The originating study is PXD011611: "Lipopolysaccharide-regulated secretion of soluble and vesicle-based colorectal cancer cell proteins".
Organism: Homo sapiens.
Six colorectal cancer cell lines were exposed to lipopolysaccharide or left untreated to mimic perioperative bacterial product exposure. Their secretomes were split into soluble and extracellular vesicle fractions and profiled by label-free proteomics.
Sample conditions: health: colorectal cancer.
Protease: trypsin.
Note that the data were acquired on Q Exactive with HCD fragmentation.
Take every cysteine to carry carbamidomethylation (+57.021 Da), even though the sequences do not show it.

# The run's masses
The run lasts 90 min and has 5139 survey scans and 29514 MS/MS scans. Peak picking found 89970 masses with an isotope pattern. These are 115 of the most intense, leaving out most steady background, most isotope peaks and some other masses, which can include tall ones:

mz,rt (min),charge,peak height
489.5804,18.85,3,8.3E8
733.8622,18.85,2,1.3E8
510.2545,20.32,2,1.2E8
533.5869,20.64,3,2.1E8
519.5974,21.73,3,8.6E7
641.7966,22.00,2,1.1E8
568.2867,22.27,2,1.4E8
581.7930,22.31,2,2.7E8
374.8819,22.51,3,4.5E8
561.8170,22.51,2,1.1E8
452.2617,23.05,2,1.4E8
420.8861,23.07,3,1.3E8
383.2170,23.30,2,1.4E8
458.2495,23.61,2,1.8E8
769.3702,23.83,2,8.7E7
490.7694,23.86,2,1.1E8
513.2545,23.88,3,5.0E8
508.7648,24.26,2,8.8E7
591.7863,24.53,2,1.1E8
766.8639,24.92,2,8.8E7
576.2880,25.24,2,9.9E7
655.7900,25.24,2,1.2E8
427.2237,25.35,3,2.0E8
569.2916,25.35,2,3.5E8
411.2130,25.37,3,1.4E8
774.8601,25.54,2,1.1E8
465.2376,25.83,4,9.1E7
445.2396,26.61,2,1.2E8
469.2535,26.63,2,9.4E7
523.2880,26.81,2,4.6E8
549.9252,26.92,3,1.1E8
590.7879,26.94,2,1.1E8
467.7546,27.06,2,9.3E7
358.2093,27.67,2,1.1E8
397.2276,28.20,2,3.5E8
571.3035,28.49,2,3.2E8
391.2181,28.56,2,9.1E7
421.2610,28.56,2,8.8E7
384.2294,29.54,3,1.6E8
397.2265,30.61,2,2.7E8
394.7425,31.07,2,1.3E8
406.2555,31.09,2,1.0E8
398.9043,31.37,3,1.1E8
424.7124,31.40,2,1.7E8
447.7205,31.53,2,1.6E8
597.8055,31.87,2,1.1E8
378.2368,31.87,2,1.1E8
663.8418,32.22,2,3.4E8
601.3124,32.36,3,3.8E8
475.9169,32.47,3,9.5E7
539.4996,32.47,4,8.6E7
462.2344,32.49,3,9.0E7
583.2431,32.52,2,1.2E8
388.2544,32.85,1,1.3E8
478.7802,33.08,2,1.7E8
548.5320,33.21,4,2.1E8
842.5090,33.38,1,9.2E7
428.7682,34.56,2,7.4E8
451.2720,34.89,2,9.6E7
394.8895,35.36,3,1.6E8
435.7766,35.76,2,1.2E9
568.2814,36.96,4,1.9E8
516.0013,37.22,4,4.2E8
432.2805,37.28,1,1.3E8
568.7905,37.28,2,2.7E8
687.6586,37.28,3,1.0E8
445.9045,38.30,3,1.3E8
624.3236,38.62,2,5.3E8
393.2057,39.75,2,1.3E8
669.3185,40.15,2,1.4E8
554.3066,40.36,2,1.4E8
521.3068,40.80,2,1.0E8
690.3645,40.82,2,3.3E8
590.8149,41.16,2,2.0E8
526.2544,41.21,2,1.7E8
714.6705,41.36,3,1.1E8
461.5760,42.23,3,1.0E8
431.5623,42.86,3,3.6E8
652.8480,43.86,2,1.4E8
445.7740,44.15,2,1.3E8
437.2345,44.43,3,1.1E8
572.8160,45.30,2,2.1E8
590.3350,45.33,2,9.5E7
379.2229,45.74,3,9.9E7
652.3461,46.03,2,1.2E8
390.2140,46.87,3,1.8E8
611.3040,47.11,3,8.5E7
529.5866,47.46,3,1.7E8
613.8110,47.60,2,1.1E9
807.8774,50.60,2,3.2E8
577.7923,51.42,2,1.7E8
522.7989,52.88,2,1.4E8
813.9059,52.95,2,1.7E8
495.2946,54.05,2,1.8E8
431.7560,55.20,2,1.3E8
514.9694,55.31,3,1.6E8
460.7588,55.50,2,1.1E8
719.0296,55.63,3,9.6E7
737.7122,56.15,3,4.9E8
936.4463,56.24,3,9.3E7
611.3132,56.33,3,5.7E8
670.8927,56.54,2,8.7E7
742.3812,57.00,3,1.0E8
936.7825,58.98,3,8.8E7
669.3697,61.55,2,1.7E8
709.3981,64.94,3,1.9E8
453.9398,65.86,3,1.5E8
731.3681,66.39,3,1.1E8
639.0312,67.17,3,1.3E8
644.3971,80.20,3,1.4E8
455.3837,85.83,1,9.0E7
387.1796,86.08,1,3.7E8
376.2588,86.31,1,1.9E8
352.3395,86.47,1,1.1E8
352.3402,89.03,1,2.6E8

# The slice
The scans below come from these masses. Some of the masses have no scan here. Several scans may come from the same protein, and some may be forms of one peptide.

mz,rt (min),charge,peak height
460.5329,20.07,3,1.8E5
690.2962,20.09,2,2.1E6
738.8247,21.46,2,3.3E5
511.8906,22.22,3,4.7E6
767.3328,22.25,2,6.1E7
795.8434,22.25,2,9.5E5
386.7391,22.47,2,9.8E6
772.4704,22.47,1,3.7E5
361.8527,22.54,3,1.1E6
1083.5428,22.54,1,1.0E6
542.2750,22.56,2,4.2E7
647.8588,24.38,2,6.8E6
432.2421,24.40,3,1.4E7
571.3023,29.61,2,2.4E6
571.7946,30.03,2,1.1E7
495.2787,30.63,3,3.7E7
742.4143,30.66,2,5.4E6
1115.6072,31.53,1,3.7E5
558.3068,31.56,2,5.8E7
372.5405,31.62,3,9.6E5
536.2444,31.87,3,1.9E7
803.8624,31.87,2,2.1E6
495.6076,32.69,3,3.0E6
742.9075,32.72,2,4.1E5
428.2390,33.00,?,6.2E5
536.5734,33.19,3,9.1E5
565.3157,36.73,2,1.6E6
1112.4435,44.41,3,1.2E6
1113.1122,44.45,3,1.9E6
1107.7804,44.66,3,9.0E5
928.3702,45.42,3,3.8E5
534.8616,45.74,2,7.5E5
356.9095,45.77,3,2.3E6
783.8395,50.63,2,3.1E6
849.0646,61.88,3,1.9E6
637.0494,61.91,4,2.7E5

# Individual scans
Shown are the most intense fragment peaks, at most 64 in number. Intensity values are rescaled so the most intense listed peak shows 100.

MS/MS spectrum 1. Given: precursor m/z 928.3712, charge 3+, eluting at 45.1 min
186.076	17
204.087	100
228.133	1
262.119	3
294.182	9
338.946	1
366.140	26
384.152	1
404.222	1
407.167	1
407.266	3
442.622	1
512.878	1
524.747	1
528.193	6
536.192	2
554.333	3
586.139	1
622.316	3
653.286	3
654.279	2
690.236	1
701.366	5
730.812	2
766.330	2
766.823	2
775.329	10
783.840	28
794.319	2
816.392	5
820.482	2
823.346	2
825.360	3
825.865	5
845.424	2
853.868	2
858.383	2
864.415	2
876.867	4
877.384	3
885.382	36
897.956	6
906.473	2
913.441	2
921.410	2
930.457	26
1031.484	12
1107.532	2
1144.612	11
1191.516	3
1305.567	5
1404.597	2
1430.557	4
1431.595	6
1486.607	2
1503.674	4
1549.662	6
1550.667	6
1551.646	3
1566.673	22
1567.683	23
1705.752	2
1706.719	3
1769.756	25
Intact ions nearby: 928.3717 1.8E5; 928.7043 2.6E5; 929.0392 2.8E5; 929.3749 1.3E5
Ion assignments:
HexNAc-H2O oxonium	186.076
HexNAc oxonium	204.087
b2	262.119
y2	294.182
HexHexNAc oxonium	366.140
y3	407.266
Hex2HexNAc oxonium	528.193
b4	536.192
y4	554.333
y10^2	653.286
y5	701.366
Y4^3	766.330
Y0^2	783.840
y6	816.392
Y1^2	885.382
y8	1031.484
y9	1191.516
y10	1305.567
Y0	1566.673
Y0 isotope	1567.683
Y1	1769.756
Call: FNNCTNDM[+15.9949]FLFK, carrying an N-glycan of composition HexNAc2Hex5 (+1216.423 Da) at an undetermined site
Conf.: 90%
Protein: Cystatin-F (CST7, O76096)

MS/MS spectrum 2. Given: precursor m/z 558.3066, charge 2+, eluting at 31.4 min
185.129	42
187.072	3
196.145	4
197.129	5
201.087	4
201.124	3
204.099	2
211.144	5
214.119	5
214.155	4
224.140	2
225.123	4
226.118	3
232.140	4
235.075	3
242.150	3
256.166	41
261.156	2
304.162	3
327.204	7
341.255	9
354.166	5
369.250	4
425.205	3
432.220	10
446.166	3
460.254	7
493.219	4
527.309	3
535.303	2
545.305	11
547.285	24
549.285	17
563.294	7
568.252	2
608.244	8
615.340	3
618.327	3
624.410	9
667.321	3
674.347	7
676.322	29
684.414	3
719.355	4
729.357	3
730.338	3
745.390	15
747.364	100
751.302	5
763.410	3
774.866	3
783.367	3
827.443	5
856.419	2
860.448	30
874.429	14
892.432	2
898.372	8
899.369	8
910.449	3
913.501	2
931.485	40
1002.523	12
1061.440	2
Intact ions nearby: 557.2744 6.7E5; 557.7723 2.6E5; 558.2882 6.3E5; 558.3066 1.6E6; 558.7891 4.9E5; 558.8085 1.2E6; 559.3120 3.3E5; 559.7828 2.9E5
Ion assignments:
b2	185.129
internal AE	201.087
b3	256.166
y2	304.162
internal AAIA	327.204
a4	341.255
b4	369.250
y4	460.254
y5	547.285
y6	676.322
y7-H2O	729.357
y7-NH3	730.338
y7	747.364
y8	860.448
y9	931.485
y10	1002.523
Call: LAAIAESGVER
Conf.: 99%
Protein: Proteasome subunit beta type-6 (PSMB6, P28072)
Probable co-eluting peptide: QLEAELGAER [z=2] - b2 242.150, y4 432.220, y5 545.305, y6 674.347, y8 874.429

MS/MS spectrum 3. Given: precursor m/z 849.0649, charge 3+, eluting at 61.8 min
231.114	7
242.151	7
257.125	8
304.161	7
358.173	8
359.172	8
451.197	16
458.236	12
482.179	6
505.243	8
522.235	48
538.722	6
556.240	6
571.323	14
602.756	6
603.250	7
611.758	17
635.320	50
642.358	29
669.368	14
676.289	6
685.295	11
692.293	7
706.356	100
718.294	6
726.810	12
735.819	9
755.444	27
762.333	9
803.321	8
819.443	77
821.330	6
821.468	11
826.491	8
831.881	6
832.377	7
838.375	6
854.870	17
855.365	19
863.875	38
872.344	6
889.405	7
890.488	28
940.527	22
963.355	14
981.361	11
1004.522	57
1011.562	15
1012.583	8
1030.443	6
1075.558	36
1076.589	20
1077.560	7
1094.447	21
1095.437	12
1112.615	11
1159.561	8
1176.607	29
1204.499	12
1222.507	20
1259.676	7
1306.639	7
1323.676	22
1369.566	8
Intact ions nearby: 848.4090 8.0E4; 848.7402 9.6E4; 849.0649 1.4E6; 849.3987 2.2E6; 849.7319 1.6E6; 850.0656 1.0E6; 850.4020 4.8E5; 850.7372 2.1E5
Ion assignments:
internal LQ	242.151
internal ANA	257.125
y2	304.161
internal TANA	358.173
y3	451.197
y4-CH4SO	458.236
b8-H2O^2	482.179
y4	522.235
b9-H2O^2	538.722
y5-CH4SO	571.323
b10-H2O^2	602.756
b10-NH3^2	603.250
b10^2	611.758
y5	635.320
y6-CH4SO	642.358
b11-H2O^2	676.289
b11^2	685.295
b6	692.293
y6	706.356
b12-H2O^2	726.810
b12^2	735.819
y7-CH4SO	755.444
b13-H2O^2	762.333
b7-H2O	803.321
y7	819.443
b7	821.330
b15-H2O^2	854.870
b15-NH3^2	855.365
b15^2	863.875
y9-CH4SO	940.527
b8-H2O	963.355
b8	981.361
y9	1004.522
y10-CH4SO	1011.562
y10	1075.558
b9	1094.447
y11	1176.607
b10-H2O	1204.499
b10	1222.507
y12-CH4SO	1259.676
y12-NH3	1306.639
y12	1323.676
b11	1369.566
Call: EGM[+15.9949]TKEECLQFTANALALAM[+15.9949]ER
Conf.: 99%
Protein: Proteasome subunit beta type-6 (PSMB6, P28072)

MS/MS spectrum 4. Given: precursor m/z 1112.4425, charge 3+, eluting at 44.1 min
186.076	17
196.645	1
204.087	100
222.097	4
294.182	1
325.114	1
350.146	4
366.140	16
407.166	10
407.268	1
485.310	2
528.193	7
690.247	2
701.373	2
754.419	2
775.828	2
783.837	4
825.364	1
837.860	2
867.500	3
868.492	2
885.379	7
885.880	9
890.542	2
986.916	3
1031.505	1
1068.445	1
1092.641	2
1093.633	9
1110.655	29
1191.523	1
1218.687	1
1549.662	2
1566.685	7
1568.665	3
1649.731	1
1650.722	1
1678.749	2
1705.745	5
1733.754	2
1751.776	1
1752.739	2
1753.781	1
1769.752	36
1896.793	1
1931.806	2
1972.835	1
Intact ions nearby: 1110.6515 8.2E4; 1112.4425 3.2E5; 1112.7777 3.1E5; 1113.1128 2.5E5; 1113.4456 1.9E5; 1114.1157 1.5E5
Ion assignments:
HexNAc-H2O oxonium	186.076
HexNAc oxonium	204.087
y2	294.182
HexHexNAc oxonium	366.140
y3	407.268
Hex2HexNAc oxonium	528.193
y5	701.373
Y0^2	783.837
Y1^2	885.379
Y1^2 isotope	885.880
Y2^2	986.916
y9	1191.523
Y0	1566.685
Y1	1769.752
Y2	1972.835
Call: FNNCTNDM[+15.9949]FLFK, glycosylated (about 1769 Da of glycan, composition uncertain)
Conf.: 90%
Protein: Cystatin-F (CST7, O76096)

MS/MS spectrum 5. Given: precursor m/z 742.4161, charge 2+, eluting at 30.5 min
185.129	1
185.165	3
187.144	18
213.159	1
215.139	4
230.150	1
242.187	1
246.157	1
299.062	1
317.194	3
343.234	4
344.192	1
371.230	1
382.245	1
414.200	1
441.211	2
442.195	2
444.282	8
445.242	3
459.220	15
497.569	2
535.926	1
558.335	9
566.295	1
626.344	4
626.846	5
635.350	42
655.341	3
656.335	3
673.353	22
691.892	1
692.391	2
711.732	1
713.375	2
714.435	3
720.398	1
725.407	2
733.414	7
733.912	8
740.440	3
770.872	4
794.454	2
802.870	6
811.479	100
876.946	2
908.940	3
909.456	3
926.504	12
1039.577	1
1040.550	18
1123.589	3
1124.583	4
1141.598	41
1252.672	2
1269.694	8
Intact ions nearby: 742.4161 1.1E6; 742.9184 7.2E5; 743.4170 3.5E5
Ion assignments:
internal VL-CO	185.165
a2	187.144
internal VL	213.159
b2	215.139
internal KT	230.150
internal IK	242.187
y2	246.157
y3	317.194
b3	343.234
internal KTN	344.192
b4	444.282
internal KTND	459.220
y12-H2O^2	626.344
y12-H2O^2 isotope	626.846
y12^2	635.350
b6-H2O	655.341
b6	673.353
y13^2	691.892
y13^2 isotope	692.391
prec-H2O^2	733.414
prec-H2O^2 isotope	733.912
y8-NH3	794.454
y8	811.479
b9	926.504
b10	1039.577
y10	1040.550
y11-H2O	1123.589
y11-H2O isotope	1124.583
y11	1141.598
y12-NH3	1252.672
y12	1269.694
Call: TIKTNDPGVLQAAR
Conf.: 99%
Protein: Cystatin-F (CST7, O76096)

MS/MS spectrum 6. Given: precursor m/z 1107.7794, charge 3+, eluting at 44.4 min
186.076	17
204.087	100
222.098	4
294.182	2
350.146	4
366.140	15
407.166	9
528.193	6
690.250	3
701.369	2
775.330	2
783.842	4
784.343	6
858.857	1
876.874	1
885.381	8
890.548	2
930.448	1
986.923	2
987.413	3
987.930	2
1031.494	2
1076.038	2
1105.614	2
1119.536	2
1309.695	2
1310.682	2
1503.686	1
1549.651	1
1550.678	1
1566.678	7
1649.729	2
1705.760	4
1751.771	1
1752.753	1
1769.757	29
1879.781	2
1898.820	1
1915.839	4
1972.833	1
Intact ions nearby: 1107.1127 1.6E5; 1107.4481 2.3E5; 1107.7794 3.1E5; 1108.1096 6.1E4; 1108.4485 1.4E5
Ion assignments:
HexNAc-H2O oxonium	186.076
HexNAc oxonium	204.087
y2	294.182
HexHexNAc oxonium	366.140
Hex2HexNAc oxonium	528.193
y5	701.369
Y0^2	783.842
Y0^2 isotope	784.343
Y1^2	885.381
y7	930.448
Y2^2	986.923
y8	1031.494
Y0	1566.678
Y1	1769.757
Y1+Fuc	1915.839
Y2	1972.833
Call: FNNCTNDM[+15.9949]FLFK plus an N-glycan near 1753 Da; its composition is open, taking the precursor as the M+2 isotope peak
Conf.: 90%
Protein: Cystatin-F (CST7, O76096)

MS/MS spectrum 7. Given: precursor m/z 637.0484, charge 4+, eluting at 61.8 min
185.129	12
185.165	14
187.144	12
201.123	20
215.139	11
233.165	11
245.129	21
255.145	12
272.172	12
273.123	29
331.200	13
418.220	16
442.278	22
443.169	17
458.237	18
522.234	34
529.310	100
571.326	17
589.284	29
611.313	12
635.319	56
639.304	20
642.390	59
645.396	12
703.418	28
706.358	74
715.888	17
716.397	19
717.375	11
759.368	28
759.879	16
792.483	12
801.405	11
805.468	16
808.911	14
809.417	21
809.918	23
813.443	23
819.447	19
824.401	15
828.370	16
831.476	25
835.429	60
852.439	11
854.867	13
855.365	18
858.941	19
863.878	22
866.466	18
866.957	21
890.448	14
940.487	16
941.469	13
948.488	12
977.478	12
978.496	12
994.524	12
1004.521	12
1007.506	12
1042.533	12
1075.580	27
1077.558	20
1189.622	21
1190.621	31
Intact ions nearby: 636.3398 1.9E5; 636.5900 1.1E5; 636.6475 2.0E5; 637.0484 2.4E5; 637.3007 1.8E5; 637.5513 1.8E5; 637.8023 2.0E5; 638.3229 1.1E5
Same neutral mass as scan 3, at another charge and at about the same time. Shared peaks include scan 3's b15^2, y4, y5, y6, y7 and y9.
Ion assignments:
b5-H2O^2	273.123
y4-CH4SO	458.237
y4	522.234
y5-CH4SO	571.326
y5	635.319
y6	706.358
y13-H2O^2	717.375
y7	819.447
b14^2	828.370
b15-H2O^2	854.867
b15-NH3^2	855.365
b15^2	863.878
y9	1004.521
Call: EGM[+15.9949]TKEECLQFTANALALAM[+15.9949]ER
Conf.: 90%
Protein: Proteasome subunit beta type-6 (PSMB6, P28072)

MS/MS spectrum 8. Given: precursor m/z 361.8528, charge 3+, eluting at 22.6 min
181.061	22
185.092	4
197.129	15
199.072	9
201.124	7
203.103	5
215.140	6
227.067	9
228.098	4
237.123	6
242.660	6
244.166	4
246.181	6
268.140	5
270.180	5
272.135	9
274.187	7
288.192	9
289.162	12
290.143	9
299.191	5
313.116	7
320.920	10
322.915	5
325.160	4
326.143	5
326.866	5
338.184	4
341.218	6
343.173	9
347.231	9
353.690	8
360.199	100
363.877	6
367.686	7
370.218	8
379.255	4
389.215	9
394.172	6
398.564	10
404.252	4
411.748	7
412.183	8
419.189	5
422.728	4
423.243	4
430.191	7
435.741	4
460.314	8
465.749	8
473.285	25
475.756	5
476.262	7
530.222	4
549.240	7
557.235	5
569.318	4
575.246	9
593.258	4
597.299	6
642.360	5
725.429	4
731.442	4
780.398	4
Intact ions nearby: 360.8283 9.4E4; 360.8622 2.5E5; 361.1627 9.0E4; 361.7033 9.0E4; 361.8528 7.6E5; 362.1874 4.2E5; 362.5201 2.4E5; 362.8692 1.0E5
Ion assignments:
b2-H2O	185.092
b2	203.103
y2-NH3	272.135
y2	289.162
y3-NH3	343.173
y3	360.199
b5-H2O	430.191
y4	473.285
b6-H2O	593.258
y7	780.398
Call: TTTGSYIANR
Conf.: 99%
Protein: Proteasome subunit beta type-6 (PSMB6, P28072)

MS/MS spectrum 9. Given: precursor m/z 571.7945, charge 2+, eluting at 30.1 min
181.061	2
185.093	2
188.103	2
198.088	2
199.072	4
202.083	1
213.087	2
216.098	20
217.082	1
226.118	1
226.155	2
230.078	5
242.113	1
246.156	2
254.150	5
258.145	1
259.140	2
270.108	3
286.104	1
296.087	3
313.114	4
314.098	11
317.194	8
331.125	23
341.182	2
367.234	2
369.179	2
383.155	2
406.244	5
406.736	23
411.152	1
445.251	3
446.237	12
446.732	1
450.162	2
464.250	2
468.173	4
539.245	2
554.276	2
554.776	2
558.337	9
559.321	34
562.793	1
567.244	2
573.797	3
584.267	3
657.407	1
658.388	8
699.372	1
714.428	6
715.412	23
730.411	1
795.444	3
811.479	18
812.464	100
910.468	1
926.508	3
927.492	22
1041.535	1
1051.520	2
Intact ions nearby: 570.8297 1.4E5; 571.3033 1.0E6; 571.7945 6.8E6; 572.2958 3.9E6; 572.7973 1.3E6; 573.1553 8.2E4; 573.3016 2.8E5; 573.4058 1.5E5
Ion assignments:
internal DP-CO	185.093
a2	188.103
b2-H2O	198.088
b2-NH3	199.072
internal ND-CO	202.083
internal DP	213.087
b2	216.098
internal ND	230.078
y2	246.156
internal PGV	254.150
internal DPG	270.108
b3-H2O	313.114
b3-NH3	314.098
y3	317.194
b3	331.125
internal PGVL	367.234
internal DPGV	369.179
y8^2	406.736
b4-NH3	411.152
y4	446.237
y9^2	464.250
b5-NH3	468.173
y5	559.321
prec-H2O^2	562.793
b6-NH3	567.244
b6	584.267
y6	658.388
y7	715.412
y8-NH3	795.444
y8	812.464
y9-NH3	910.468
y9	927.492
y10	1041.535
Call: TNDPGVLQ[+0.9840]AAR
Conf.: 98%
Protein: Cystatin-F (CST7, O76096)

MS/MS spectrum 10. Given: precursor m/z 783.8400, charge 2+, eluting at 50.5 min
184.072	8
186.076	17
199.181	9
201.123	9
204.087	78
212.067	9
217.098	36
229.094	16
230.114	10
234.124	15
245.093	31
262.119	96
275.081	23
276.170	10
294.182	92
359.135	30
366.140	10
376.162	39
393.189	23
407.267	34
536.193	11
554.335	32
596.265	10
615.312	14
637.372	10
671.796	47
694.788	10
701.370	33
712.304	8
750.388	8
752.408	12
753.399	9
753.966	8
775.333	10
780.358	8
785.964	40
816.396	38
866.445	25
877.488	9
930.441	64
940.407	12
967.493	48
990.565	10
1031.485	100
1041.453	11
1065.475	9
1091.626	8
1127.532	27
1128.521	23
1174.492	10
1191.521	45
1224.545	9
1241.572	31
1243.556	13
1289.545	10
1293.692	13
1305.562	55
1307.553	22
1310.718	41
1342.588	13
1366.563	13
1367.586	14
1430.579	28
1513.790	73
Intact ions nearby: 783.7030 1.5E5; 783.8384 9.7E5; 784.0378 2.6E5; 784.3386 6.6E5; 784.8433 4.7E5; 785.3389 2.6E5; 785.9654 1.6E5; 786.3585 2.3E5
Ion assignments:
internal NN	229.094
a2	234.124
b2-NH3	245.093
b2	262.119
internal NC	275.081
y2-H2O	276.170
y2	294.182
b3-NH3	359.135
b3	376.162
y3	407.267
b4	536.193
y4	554.335
y9^2	596.265
y5-CH4SO	637.372
y5	701.370
prec-NH3^2	775.333
y6	816.396
y7-CH4SO	866.445
y7	930.441
y8-CH4SO	967.493
y8	1031.485
y9-NH3	1174.492
y9	1191.521
y10-CH4SO	1241.572
y10	1305.562
Call: FNNCTNDM[+15.9949]FLFK
Conf.: 99%
Protein: Cystatin-F (CST7, O76096)

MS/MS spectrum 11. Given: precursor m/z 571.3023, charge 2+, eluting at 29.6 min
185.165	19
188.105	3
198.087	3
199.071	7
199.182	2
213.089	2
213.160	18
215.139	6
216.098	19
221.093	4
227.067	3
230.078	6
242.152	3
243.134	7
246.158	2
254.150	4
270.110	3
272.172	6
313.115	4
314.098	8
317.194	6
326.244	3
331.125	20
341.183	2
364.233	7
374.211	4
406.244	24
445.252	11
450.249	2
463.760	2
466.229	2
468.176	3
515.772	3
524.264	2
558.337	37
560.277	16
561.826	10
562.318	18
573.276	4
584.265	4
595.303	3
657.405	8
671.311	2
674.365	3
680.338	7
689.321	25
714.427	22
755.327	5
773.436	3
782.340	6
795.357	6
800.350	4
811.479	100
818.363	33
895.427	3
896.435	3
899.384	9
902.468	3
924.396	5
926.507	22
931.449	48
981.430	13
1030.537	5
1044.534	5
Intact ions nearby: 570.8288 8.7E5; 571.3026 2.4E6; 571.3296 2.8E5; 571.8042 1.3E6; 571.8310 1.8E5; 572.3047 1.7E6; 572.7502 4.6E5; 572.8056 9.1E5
Compared with scan 9, the neutral mass is about 0.98 Da lighter. Recurring here: scan 9's b2, b3, b6, y2 and y3. Moved by the same mass: scan 9's y4 to 445.252, y5 to 558.337, y6 to 657.405, y7 to 714.427, y8 to 811.479.
Ion assignments:
internal VL-CO	185.165
a2	188.105
b2-H2O	198.087
b2-NH3	199.071
internal DP	213.089
internal VL	213.160
b2	216.098
internal ND	230.078
internal LQ	242.152
y2	246.158
internal PGV	254.150
internal DPG	270.110
b3-H2O	313.115
b3-NH3	314.098
y3	317.194
b3	331.125
y8^2	406.244
y4	445.252
y9^2	463.760
b5-NH3	468.176
y5	558.337
b6	584.265
y6	657.405
y7	714.427
y8	811.479
y9	926.507
Call: TNDPGVLQAAR
Conf.: 99%
Protein: Cystatin-F (CST7, O76096)

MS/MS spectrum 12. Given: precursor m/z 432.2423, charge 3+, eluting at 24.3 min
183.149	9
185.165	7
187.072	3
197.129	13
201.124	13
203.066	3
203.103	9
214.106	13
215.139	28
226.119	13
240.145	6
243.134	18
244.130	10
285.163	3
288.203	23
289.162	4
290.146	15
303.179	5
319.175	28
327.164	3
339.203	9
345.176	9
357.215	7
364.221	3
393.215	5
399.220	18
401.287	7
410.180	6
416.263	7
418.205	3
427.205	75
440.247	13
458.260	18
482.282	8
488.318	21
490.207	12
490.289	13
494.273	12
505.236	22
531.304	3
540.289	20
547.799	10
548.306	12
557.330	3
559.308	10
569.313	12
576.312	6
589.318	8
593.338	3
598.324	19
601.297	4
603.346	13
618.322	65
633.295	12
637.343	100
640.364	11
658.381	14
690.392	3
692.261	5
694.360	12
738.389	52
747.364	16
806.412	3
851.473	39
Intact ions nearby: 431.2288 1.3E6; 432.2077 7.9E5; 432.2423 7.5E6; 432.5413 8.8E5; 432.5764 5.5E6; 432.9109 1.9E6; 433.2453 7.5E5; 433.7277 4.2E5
Ion assignments:
internal LT-H2O	197.129
b2	201.124
y3^2	214.106
internal LT	215.139
internal DK	244.130
y2	290.146
y5^2	319.175
internal TDK-H2O	327.164
internal TDK	345.176
internal DKL	357.215
y10^3	399.220
y3-NH3	410.180
y3	427.205
internal TDKL	458.260
y8^2	490.289
y4	540.289
y9^2	547.799
y9^2 isotope	548.306
b5	557.330
y10-H2O^2	589.318
y10^2	598.324
y5	637.343
b6-H2O	640.364
b6	658.381
y6	738.389
y7	851.473
Call: VTDKLTPIHDR
Conf.: 99%
Protein: Proteasome subunit beta type-6 (PSMB6, P28072)

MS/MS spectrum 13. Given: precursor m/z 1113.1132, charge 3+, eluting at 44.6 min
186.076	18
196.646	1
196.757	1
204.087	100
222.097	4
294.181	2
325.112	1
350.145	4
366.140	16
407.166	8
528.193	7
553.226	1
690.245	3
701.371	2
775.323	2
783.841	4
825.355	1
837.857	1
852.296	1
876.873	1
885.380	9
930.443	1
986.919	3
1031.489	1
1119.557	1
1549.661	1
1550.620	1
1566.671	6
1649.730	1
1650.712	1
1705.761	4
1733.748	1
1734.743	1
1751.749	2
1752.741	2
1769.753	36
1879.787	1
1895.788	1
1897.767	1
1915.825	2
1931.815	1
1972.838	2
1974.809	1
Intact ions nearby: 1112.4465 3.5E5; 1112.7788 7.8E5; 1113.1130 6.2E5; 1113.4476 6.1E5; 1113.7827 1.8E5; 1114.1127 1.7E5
Ion assignments: nothing assigned
Call: unidentified

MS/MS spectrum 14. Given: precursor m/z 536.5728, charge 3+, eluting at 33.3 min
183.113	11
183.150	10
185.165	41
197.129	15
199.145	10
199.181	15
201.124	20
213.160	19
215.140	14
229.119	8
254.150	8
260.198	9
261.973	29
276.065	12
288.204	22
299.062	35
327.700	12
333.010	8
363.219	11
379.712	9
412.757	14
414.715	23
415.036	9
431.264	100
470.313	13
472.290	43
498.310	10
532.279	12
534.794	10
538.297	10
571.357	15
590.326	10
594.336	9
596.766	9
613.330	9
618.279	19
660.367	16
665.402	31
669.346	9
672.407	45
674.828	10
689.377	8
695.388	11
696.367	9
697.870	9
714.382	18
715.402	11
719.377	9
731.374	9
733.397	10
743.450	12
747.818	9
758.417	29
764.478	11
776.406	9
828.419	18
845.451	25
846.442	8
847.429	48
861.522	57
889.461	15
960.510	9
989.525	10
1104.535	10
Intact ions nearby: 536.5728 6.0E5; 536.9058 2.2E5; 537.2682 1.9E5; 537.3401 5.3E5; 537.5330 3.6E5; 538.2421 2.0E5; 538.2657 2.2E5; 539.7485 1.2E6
Ion assignments:
a2	201.124
b2	229.119
y2	260.198
y4	498.310
y5	613.330
y6-H2O	696.367
y6	714.382
y12^2	747.818
y9	1104.535
Call: LDDCDFQTN[+0.9840]HTLK
Conf.: 90%
Protein: Cystatin-F (CST7, O76096)

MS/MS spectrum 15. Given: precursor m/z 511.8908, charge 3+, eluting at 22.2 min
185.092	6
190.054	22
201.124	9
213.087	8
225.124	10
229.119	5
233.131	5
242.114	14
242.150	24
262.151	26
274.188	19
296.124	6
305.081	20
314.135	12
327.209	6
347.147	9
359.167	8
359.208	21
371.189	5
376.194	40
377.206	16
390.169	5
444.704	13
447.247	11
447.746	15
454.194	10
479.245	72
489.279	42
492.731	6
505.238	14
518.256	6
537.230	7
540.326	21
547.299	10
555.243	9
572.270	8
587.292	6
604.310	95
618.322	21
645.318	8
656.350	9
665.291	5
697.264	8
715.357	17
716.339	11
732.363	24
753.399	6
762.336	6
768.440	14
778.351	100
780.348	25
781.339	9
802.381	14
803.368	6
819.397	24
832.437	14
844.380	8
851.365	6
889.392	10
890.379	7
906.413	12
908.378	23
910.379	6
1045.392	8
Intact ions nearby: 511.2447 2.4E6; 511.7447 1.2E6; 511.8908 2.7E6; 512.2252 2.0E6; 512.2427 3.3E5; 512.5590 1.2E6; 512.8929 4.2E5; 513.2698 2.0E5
Ion assignments:
b3	242.114
y2	262.151
internal PDT-H2O	296.124
internal PDT	314.135
y3-NH3	359.167
y3	376.194
b5	454.194
y4	489.279
b6-H2O	537.230
b6	555.243
y5	604.310
b7-H2O	697.264
y6	732.363
y7	819.397
b10	1045.392
Call: GPSPDTCSQDLNSR
Conf.: 99%
Protein: Cystatin-F (CST7, O76096)

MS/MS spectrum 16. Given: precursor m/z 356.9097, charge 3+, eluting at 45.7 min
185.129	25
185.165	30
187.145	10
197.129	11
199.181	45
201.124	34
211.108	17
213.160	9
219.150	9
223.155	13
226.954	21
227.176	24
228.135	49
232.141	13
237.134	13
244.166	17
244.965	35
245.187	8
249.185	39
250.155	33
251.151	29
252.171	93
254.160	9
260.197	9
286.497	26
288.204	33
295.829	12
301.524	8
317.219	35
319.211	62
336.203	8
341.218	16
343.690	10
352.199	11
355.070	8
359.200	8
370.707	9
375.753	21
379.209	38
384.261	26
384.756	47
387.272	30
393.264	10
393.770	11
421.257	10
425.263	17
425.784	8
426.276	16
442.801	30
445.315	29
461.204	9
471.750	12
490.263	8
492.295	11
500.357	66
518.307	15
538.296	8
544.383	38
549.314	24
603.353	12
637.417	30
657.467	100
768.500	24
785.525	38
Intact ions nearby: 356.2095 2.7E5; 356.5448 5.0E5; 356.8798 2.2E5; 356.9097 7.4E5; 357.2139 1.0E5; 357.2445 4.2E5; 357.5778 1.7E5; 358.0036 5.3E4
Ion assignments:
b2	185.129
y2	260.197
y3	317.219
internal LVQ	341.218
y7-NH3^2	384.756
y7^2	393.264
y8^2	442.801
y4	445.315
y5	544.383
y6	657.467
y7-NH3	768.500
y7	785.525
Call: ALVQIVKGLK
Conf.: 99%
Protein: Cystatin-F (CST7, O76096)

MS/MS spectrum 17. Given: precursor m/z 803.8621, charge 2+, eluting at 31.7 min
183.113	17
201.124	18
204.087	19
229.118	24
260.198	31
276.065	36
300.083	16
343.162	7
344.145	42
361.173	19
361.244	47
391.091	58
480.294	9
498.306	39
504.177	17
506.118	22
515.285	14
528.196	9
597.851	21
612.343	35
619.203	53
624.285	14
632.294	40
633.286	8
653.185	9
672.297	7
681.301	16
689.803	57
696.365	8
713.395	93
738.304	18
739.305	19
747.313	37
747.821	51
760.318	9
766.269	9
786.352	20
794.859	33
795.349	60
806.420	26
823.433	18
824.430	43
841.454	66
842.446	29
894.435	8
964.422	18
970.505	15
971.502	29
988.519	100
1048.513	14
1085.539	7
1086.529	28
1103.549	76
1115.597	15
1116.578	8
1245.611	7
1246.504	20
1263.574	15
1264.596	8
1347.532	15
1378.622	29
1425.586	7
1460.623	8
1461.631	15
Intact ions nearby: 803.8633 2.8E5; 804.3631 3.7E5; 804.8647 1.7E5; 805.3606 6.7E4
Relative to scan 14, the neutral mass is about 0.99 Da lighter. The peaks in common include scan 14's b2, y2 and y4. Moved by the same mass, divided by the ion's charge: scan 14's y5 to 612.343, y6 to 713.395, y9 to 1103.549, y12^2 to 747.313.
Ion assignments:
a2	201.124
b2	229.118
y2	260.198
internal DC	276.065
b3	344.145
y3	361.244
internal DDC	391.091
y4-H2O	480.294
y4	498.306
b4	504.177
internal DDCD	506.118
y5	612.343
b5	619.203
y10^2	632.294
y11-NH3^2	681.301
y11^2	689.803
y6-NH3	696.365
y6	713.395
y12-H2O^2	738.304
y12^2	747.313
y12^2 isotope	747.821
b6	766.269
prec-H2O^2	794.859
prec-NH3^2	795.349
y7-H2O	823.433
y7-NH3	824.430
y7	841.454
y8-H2O	970.505
y8-NH3	971.502
y8	988.519
y9-H2O	1085.539
y9-NH3	1086.529
y9	1103.549
y10	1263.574
b11	1347.532
y11	1378.622
b12	1460.623
Call: LDDCDFQTNHTLK
Conf.: 99%
Protein: Cystatin-F (CST7, O76096)

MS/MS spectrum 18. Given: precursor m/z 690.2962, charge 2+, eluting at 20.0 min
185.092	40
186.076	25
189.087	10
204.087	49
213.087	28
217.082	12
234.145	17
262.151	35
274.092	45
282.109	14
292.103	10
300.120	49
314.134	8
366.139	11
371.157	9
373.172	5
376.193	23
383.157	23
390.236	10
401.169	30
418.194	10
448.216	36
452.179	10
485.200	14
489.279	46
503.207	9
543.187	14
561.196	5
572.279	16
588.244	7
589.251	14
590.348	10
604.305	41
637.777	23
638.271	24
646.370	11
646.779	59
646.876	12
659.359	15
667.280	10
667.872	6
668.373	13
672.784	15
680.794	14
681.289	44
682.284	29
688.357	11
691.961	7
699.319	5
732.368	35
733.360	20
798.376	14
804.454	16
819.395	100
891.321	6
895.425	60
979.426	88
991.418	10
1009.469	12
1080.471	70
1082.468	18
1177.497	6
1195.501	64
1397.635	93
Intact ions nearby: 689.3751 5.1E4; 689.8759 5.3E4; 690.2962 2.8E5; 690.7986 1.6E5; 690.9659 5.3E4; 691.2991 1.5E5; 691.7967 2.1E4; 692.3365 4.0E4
Compared with scan 15, the neutral mass is about 154.07 Da lighter. The peaks in common include that scan's y2, y3, y4, y5, y6 and y7. Shifted by that mass: scan 15's b5 to 300.120 (b3 here), b6 to 401.169 (b4 here), b10 to 891.321 (b8 here).
Ion assignments:
b2	185.092
internal DT-CO	189.087
internal PD	213.087
internal DT	217.082
y2	262.151
b3-H2O	282.109
b3	300.120
internal PDT	314.134
a4	373.172
y3	376.193
b4-H2O	383.157
b4	401.169
y4	489.279
b5-H2O	543.187
b5	561.196
y10-H2O^2	589.251
y5	604.305
y11-H2O^2	637.777
y11-NH3^2	638.271
y11^2	646.779
prec-H2O^2	681.289
y6	732.368
y7	819.395
b8	891.321
y8	979.426
y9	1080.471
y10-H2O	1177.497
y10	1195.501
Call: SPDTCSQDLNSR
Conf.: 99%
Protein: Cystatin-F (CST7, O76096)

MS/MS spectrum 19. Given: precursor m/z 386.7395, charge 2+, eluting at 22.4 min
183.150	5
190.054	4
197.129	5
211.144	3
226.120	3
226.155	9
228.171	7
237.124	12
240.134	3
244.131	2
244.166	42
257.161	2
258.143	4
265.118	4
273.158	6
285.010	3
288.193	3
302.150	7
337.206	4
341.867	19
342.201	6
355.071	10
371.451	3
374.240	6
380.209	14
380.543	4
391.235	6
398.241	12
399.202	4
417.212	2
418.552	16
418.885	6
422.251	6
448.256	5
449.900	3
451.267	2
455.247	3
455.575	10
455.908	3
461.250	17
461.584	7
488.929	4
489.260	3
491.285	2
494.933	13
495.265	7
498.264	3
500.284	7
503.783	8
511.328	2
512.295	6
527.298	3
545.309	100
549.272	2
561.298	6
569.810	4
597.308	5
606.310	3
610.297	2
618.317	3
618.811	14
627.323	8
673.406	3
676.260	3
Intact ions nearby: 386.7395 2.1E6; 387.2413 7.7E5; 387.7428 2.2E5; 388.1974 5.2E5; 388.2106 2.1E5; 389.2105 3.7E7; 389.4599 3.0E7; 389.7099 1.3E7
Ion assignments:
b2-NH3	211.144
y2-H2O	226.155
b2	228.171
y2	244.166
y5^2	273.158
internal PGF	302.150
y6^2	337.206
y3	391.235
internal PGFP	399.202
y4	448.256
y5	545.309
y6	673.406
Call: VKPGFPK
Conf.: 99%
Protein: Cystatin-F (CST7, O76096)

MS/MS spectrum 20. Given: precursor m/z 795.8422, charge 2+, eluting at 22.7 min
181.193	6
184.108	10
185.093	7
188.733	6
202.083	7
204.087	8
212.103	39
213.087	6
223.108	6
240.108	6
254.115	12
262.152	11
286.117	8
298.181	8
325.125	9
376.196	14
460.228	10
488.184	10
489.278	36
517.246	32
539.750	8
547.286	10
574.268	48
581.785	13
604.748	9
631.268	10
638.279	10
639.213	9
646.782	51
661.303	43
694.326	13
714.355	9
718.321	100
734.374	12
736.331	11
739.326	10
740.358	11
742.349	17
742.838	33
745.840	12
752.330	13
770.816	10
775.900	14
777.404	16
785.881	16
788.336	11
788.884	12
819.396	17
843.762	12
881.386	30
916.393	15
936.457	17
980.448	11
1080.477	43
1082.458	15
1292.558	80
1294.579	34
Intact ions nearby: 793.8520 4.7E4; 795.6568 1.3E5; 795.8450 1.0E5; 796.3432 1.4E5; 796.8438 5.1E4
Relative to scan 15, the neutral mass is about 57.02 Da heavier. The two peak together, so the shorter may have broken off the longer in the ion source. Shared peaks include that scan's y2, y3, y4 and y7.
Ion assignments:
a3	184.108
b3	212.103
y2	262.152
y3	376.196
y4	489.278
y11^2	646.782
y6-H2O	714.355
y7	819.396
y9	1080.477
y11	1292.558
Call: GGPSPDTCSQDLNSR
Conf.: 99%
Protein: Cystatin-F (CST7, O76096)

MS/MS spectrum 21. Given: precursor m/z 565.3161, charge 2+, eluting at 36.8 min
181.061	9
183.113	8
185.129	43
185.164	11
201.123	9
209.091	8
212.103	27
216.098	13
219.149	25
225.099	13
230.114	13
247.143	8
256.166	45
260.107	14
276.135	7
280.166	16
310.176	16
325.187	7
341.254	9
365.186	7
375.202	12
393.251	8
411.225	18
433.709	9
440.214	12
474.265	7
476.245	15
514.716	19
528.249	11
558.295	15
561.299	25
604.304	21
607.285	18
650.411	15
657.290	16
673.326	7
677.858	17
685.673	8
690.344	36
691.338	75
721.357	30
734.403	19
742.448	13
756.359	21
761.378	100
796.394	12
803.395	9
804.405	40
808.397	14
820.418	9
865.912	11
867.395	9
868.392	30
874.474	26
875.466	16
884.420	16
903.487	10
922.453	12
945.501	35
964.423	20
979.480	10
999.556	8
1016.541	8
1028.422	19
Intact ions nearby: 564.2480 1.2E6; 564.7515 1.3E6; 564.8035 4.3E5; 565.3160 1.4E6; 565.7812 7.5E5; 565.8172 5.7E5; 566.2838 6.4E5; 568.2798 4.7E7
Against scan 2, this peptide measures about 14.02 Da heavier. Shared peaks include scan 2's b2 and b3. Moved by the same mass: that scan's y4 to 474.265, y5 to 561.299, y6 to 690.344, y7 to 761.378, y8 to 874.474.
Ion assignments:
b2	185.129
b3	256.166
y4	474.265
y5	561.299
y6	690.344
y7	761.378
y8	874.474
y9	945.501
y10	1016.541
Call: LAAIAESGVE[+14.0157]R
Conf.: 85%
Protein: Proteasome subunit beta type-6 (PSMB6, P28072)

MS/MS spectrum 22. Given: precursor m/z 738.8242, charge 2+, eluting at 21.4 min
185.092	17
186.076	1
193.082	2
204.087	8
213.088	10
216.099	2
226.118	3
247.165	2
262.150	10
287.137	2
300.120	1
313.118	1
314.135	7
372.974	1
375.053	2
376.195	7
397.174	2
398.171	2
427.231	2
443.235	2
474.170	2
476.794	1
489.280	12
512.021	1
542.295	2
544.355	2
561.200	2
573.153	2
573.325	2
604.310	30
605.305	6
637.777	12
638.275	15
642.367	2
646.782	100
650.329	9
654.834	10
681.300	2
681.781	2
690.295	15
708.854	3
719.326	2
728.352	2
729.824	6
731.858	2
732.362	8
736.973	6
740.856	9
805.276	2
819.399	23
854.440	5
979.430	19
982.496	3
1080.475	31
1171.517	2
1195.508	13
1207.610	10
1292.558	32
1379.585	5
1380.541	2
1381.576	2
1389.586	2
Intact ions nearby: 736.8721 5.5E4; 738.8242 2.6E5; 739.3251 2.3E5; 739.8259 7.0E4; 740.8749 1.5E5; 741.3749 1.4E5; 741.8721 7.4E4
Compared with scan 15, this peptide measures about 57.02 Da lighter. Shared peaks include that scan's y2, y3, y4, y5, y6 and y7. Shifted by that mass: scan 15's b3 to 185.092 (b2 here), b5 to 397.174 (b4 here).
Ion assignments:
b2	185.092
internal PD	213.088
internal SQ	216.099
y2	262.150
internal SPD	300.120
internal PDT	314.135
y3	376.195
b4	397.174
internal PDTC	474.170
y4	489.280
internal PDTCS	561.200
y5	604.310
y11-H2O^2	637.777
y11-NH3^2	638.275
y11^2	646.782
y12-H2O^2	681.300
y12-NH3^2	681.781
y12^2	690.295
prec-H2O^2	729.824
y6	732.362
y7	819.399
y8	979.430
y9	1080.475
y10	1195.508
y11	1292.558
y12	1379.585
Call: PSPDTCSQDLNSR
Conf.: 99%
Protein: Cystatin-F (CST7, O76096)

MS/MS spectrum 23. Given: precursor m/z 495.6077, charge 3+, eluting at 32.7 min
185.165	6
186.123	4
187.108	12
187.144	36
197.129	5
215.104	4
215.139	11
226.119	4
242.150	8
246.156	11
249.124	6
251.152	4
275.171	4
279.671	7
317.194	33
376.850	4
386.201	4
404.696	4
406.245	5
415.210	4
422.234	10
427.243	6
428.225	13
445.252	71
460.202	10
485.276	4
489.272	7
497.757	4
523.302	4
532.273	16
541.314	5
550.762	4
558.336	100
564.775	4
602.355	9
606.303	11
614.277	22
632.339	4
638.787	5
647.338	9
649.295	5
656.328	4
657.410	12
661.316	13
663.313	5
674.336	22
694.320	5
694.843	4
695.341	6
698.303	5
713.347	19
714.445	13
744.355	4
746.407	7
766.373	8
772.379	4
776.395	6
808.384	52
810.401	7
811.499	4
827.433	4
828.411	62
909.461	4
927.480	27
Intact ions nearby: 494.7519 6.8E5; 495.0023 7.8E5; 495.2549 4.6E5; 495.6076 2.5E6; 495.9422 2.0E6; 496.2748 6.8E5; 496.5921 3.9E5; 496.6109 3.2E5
Against scan 5, the neutral mass is about 0.98 Da heavier. The peaks in common include scan 5's b2, y2 and y3. Moved by the same mass: that scan's b6 to 674.336, b9 to 927.480.
Ion assignments:
a2	187.144
b2-H2O	197.129
b2	215.139
internal LQ	242.150
y2	246.156
y5^2	279.671
y3	317.194
b7^2	386.201
y8^2	406.245
y4-H2O	427.243
y4-NH3	428.225
y4	445.252
internal KTN[+0.9840]D	460.202
y5-NH3	541.314
y5	558.336
b13-NH3^2	647.338
b6-H2O	656.328
y6	657.410
b6	674.336
b8-H2O	810.401
b8	828.411
b9-H2O	909.461
b9	927.480
Call: TIKTN[+0.9840]DPGVLQAAR
Conf.: 98%
Protein: Cystatin-F (CST7, O76096)

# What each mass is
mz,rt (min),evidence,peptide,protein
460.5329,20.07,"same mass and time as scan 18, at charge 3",SPDTCSQDLNSR,CST7
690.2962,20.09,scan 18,SPDTCSQDLNSR,CST7
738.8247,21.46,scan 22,PSPDTCSQDLNSR,CST7
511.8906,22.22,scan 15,GPSPDTCSQDLNSR,CST7
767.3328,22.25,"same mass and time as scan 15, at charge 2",GPSPDTCSQDLNSR,CST7
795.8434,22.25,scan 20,GGPSPDTCSQDLNSR,CST7
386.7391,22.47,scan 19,VKPGFPK,CST7
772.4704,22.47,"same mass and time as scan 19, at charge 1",VKPGFPK,CST7
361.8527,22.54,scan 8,TTTGSYIANR,PSMB6
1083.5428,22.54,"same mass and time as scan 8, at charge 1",TTTGSYIANR,PSMB6
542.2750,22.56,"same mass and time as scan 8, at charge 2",TTTGSYIANR,PSMB6
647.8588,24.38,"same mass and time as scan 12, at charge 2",VTDKLTPIHDR,PSMB6
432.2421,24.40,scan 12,VTDKLTPIHDR,PSMB6
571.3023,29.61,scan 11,TNDPGVLQAAR,CST7
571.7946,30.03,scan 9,TNDPGVLQ[+0.9840]AAR,CST7
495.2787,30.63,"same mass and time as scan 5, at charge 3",TIKTNDPGVLQAAR,CST7
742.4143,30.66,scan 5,TIKTNDPGVLQAAR,CST7
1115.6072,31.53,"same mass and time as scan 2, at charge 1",LAAIAESGVER,PSMB6
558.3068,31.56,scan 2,LAAIAESGVER,PSMB6
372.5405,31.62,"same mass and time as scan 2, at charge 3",LAAIAESGVER,PSMB6
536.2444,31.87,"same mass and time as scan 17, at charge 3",LDDCDFQTNHTLK,CST7
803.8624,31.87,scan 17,LDDCDFQTNHTLK,CST7
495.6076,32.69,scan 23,TIKTN[+0.9840]DPGVLQAAR,CST7
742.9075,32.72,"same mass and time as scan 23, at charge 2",TIKTN[+0.9840]DPGVLQAAR,CST7
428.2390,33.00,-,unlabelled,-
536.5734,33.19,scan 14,LDDCDFQTN[+0.9840]HTLK,CST7
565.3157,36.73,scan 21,LAAIAESGVE[+14.0157]R,PSMB6
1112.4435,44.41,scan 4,"FNNCTNDM[+15.9949]FLFK with an N-glycan of about 1769 Da, composition not settled",CST7
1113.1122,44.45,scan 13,unlabelled,-
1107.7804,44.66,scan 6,"FNNCTNDM[+15.9949]FLFK with an N-glycan of about 1753 Da, composition not settled, taking the precursor as the M+2 isotope peak",CST7
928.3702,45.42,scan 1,FNNCTNDM[+15.9949]FLFK with an N-glycan of composition HexNAc2Hex5 (+1216.423 Da); the site is not settled,CST7
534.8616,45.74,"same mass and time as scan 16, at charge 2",ALVQIVKGLK,CST7
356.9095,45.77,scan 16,ALVQIVKGLK,CST7
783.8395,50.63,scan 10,FNNCTNDM[+15.9949]FLFK,CST7
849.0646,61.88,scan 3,EGM[+15.9949]TKEECLQFTANALALAM[+15.9949]ER,PSMB6
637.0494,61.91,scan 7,EGM[+15.9949]TKEECLQFTANALALAM[+15.9949]ER,PSMB6

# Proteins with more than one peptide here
- Scans 1, 4, 5, 6, 9, 10, 11, 14, 15, 16, 17, 18, 19, 20, 22 and 23: 10 peptides of Cystatin-F (CST7, O76096). These scans cover residues 19-54, 60-71, 78-87 and 107-119 of its 145 residues.
- Scans 2, 3, 7, 8, 12 and 21: 4 peptides of Proteasome subunit beta type-6 (PSMB6, P28072). These scans cover residues 54-74, 179-200 and 210-220 of its 239 residues.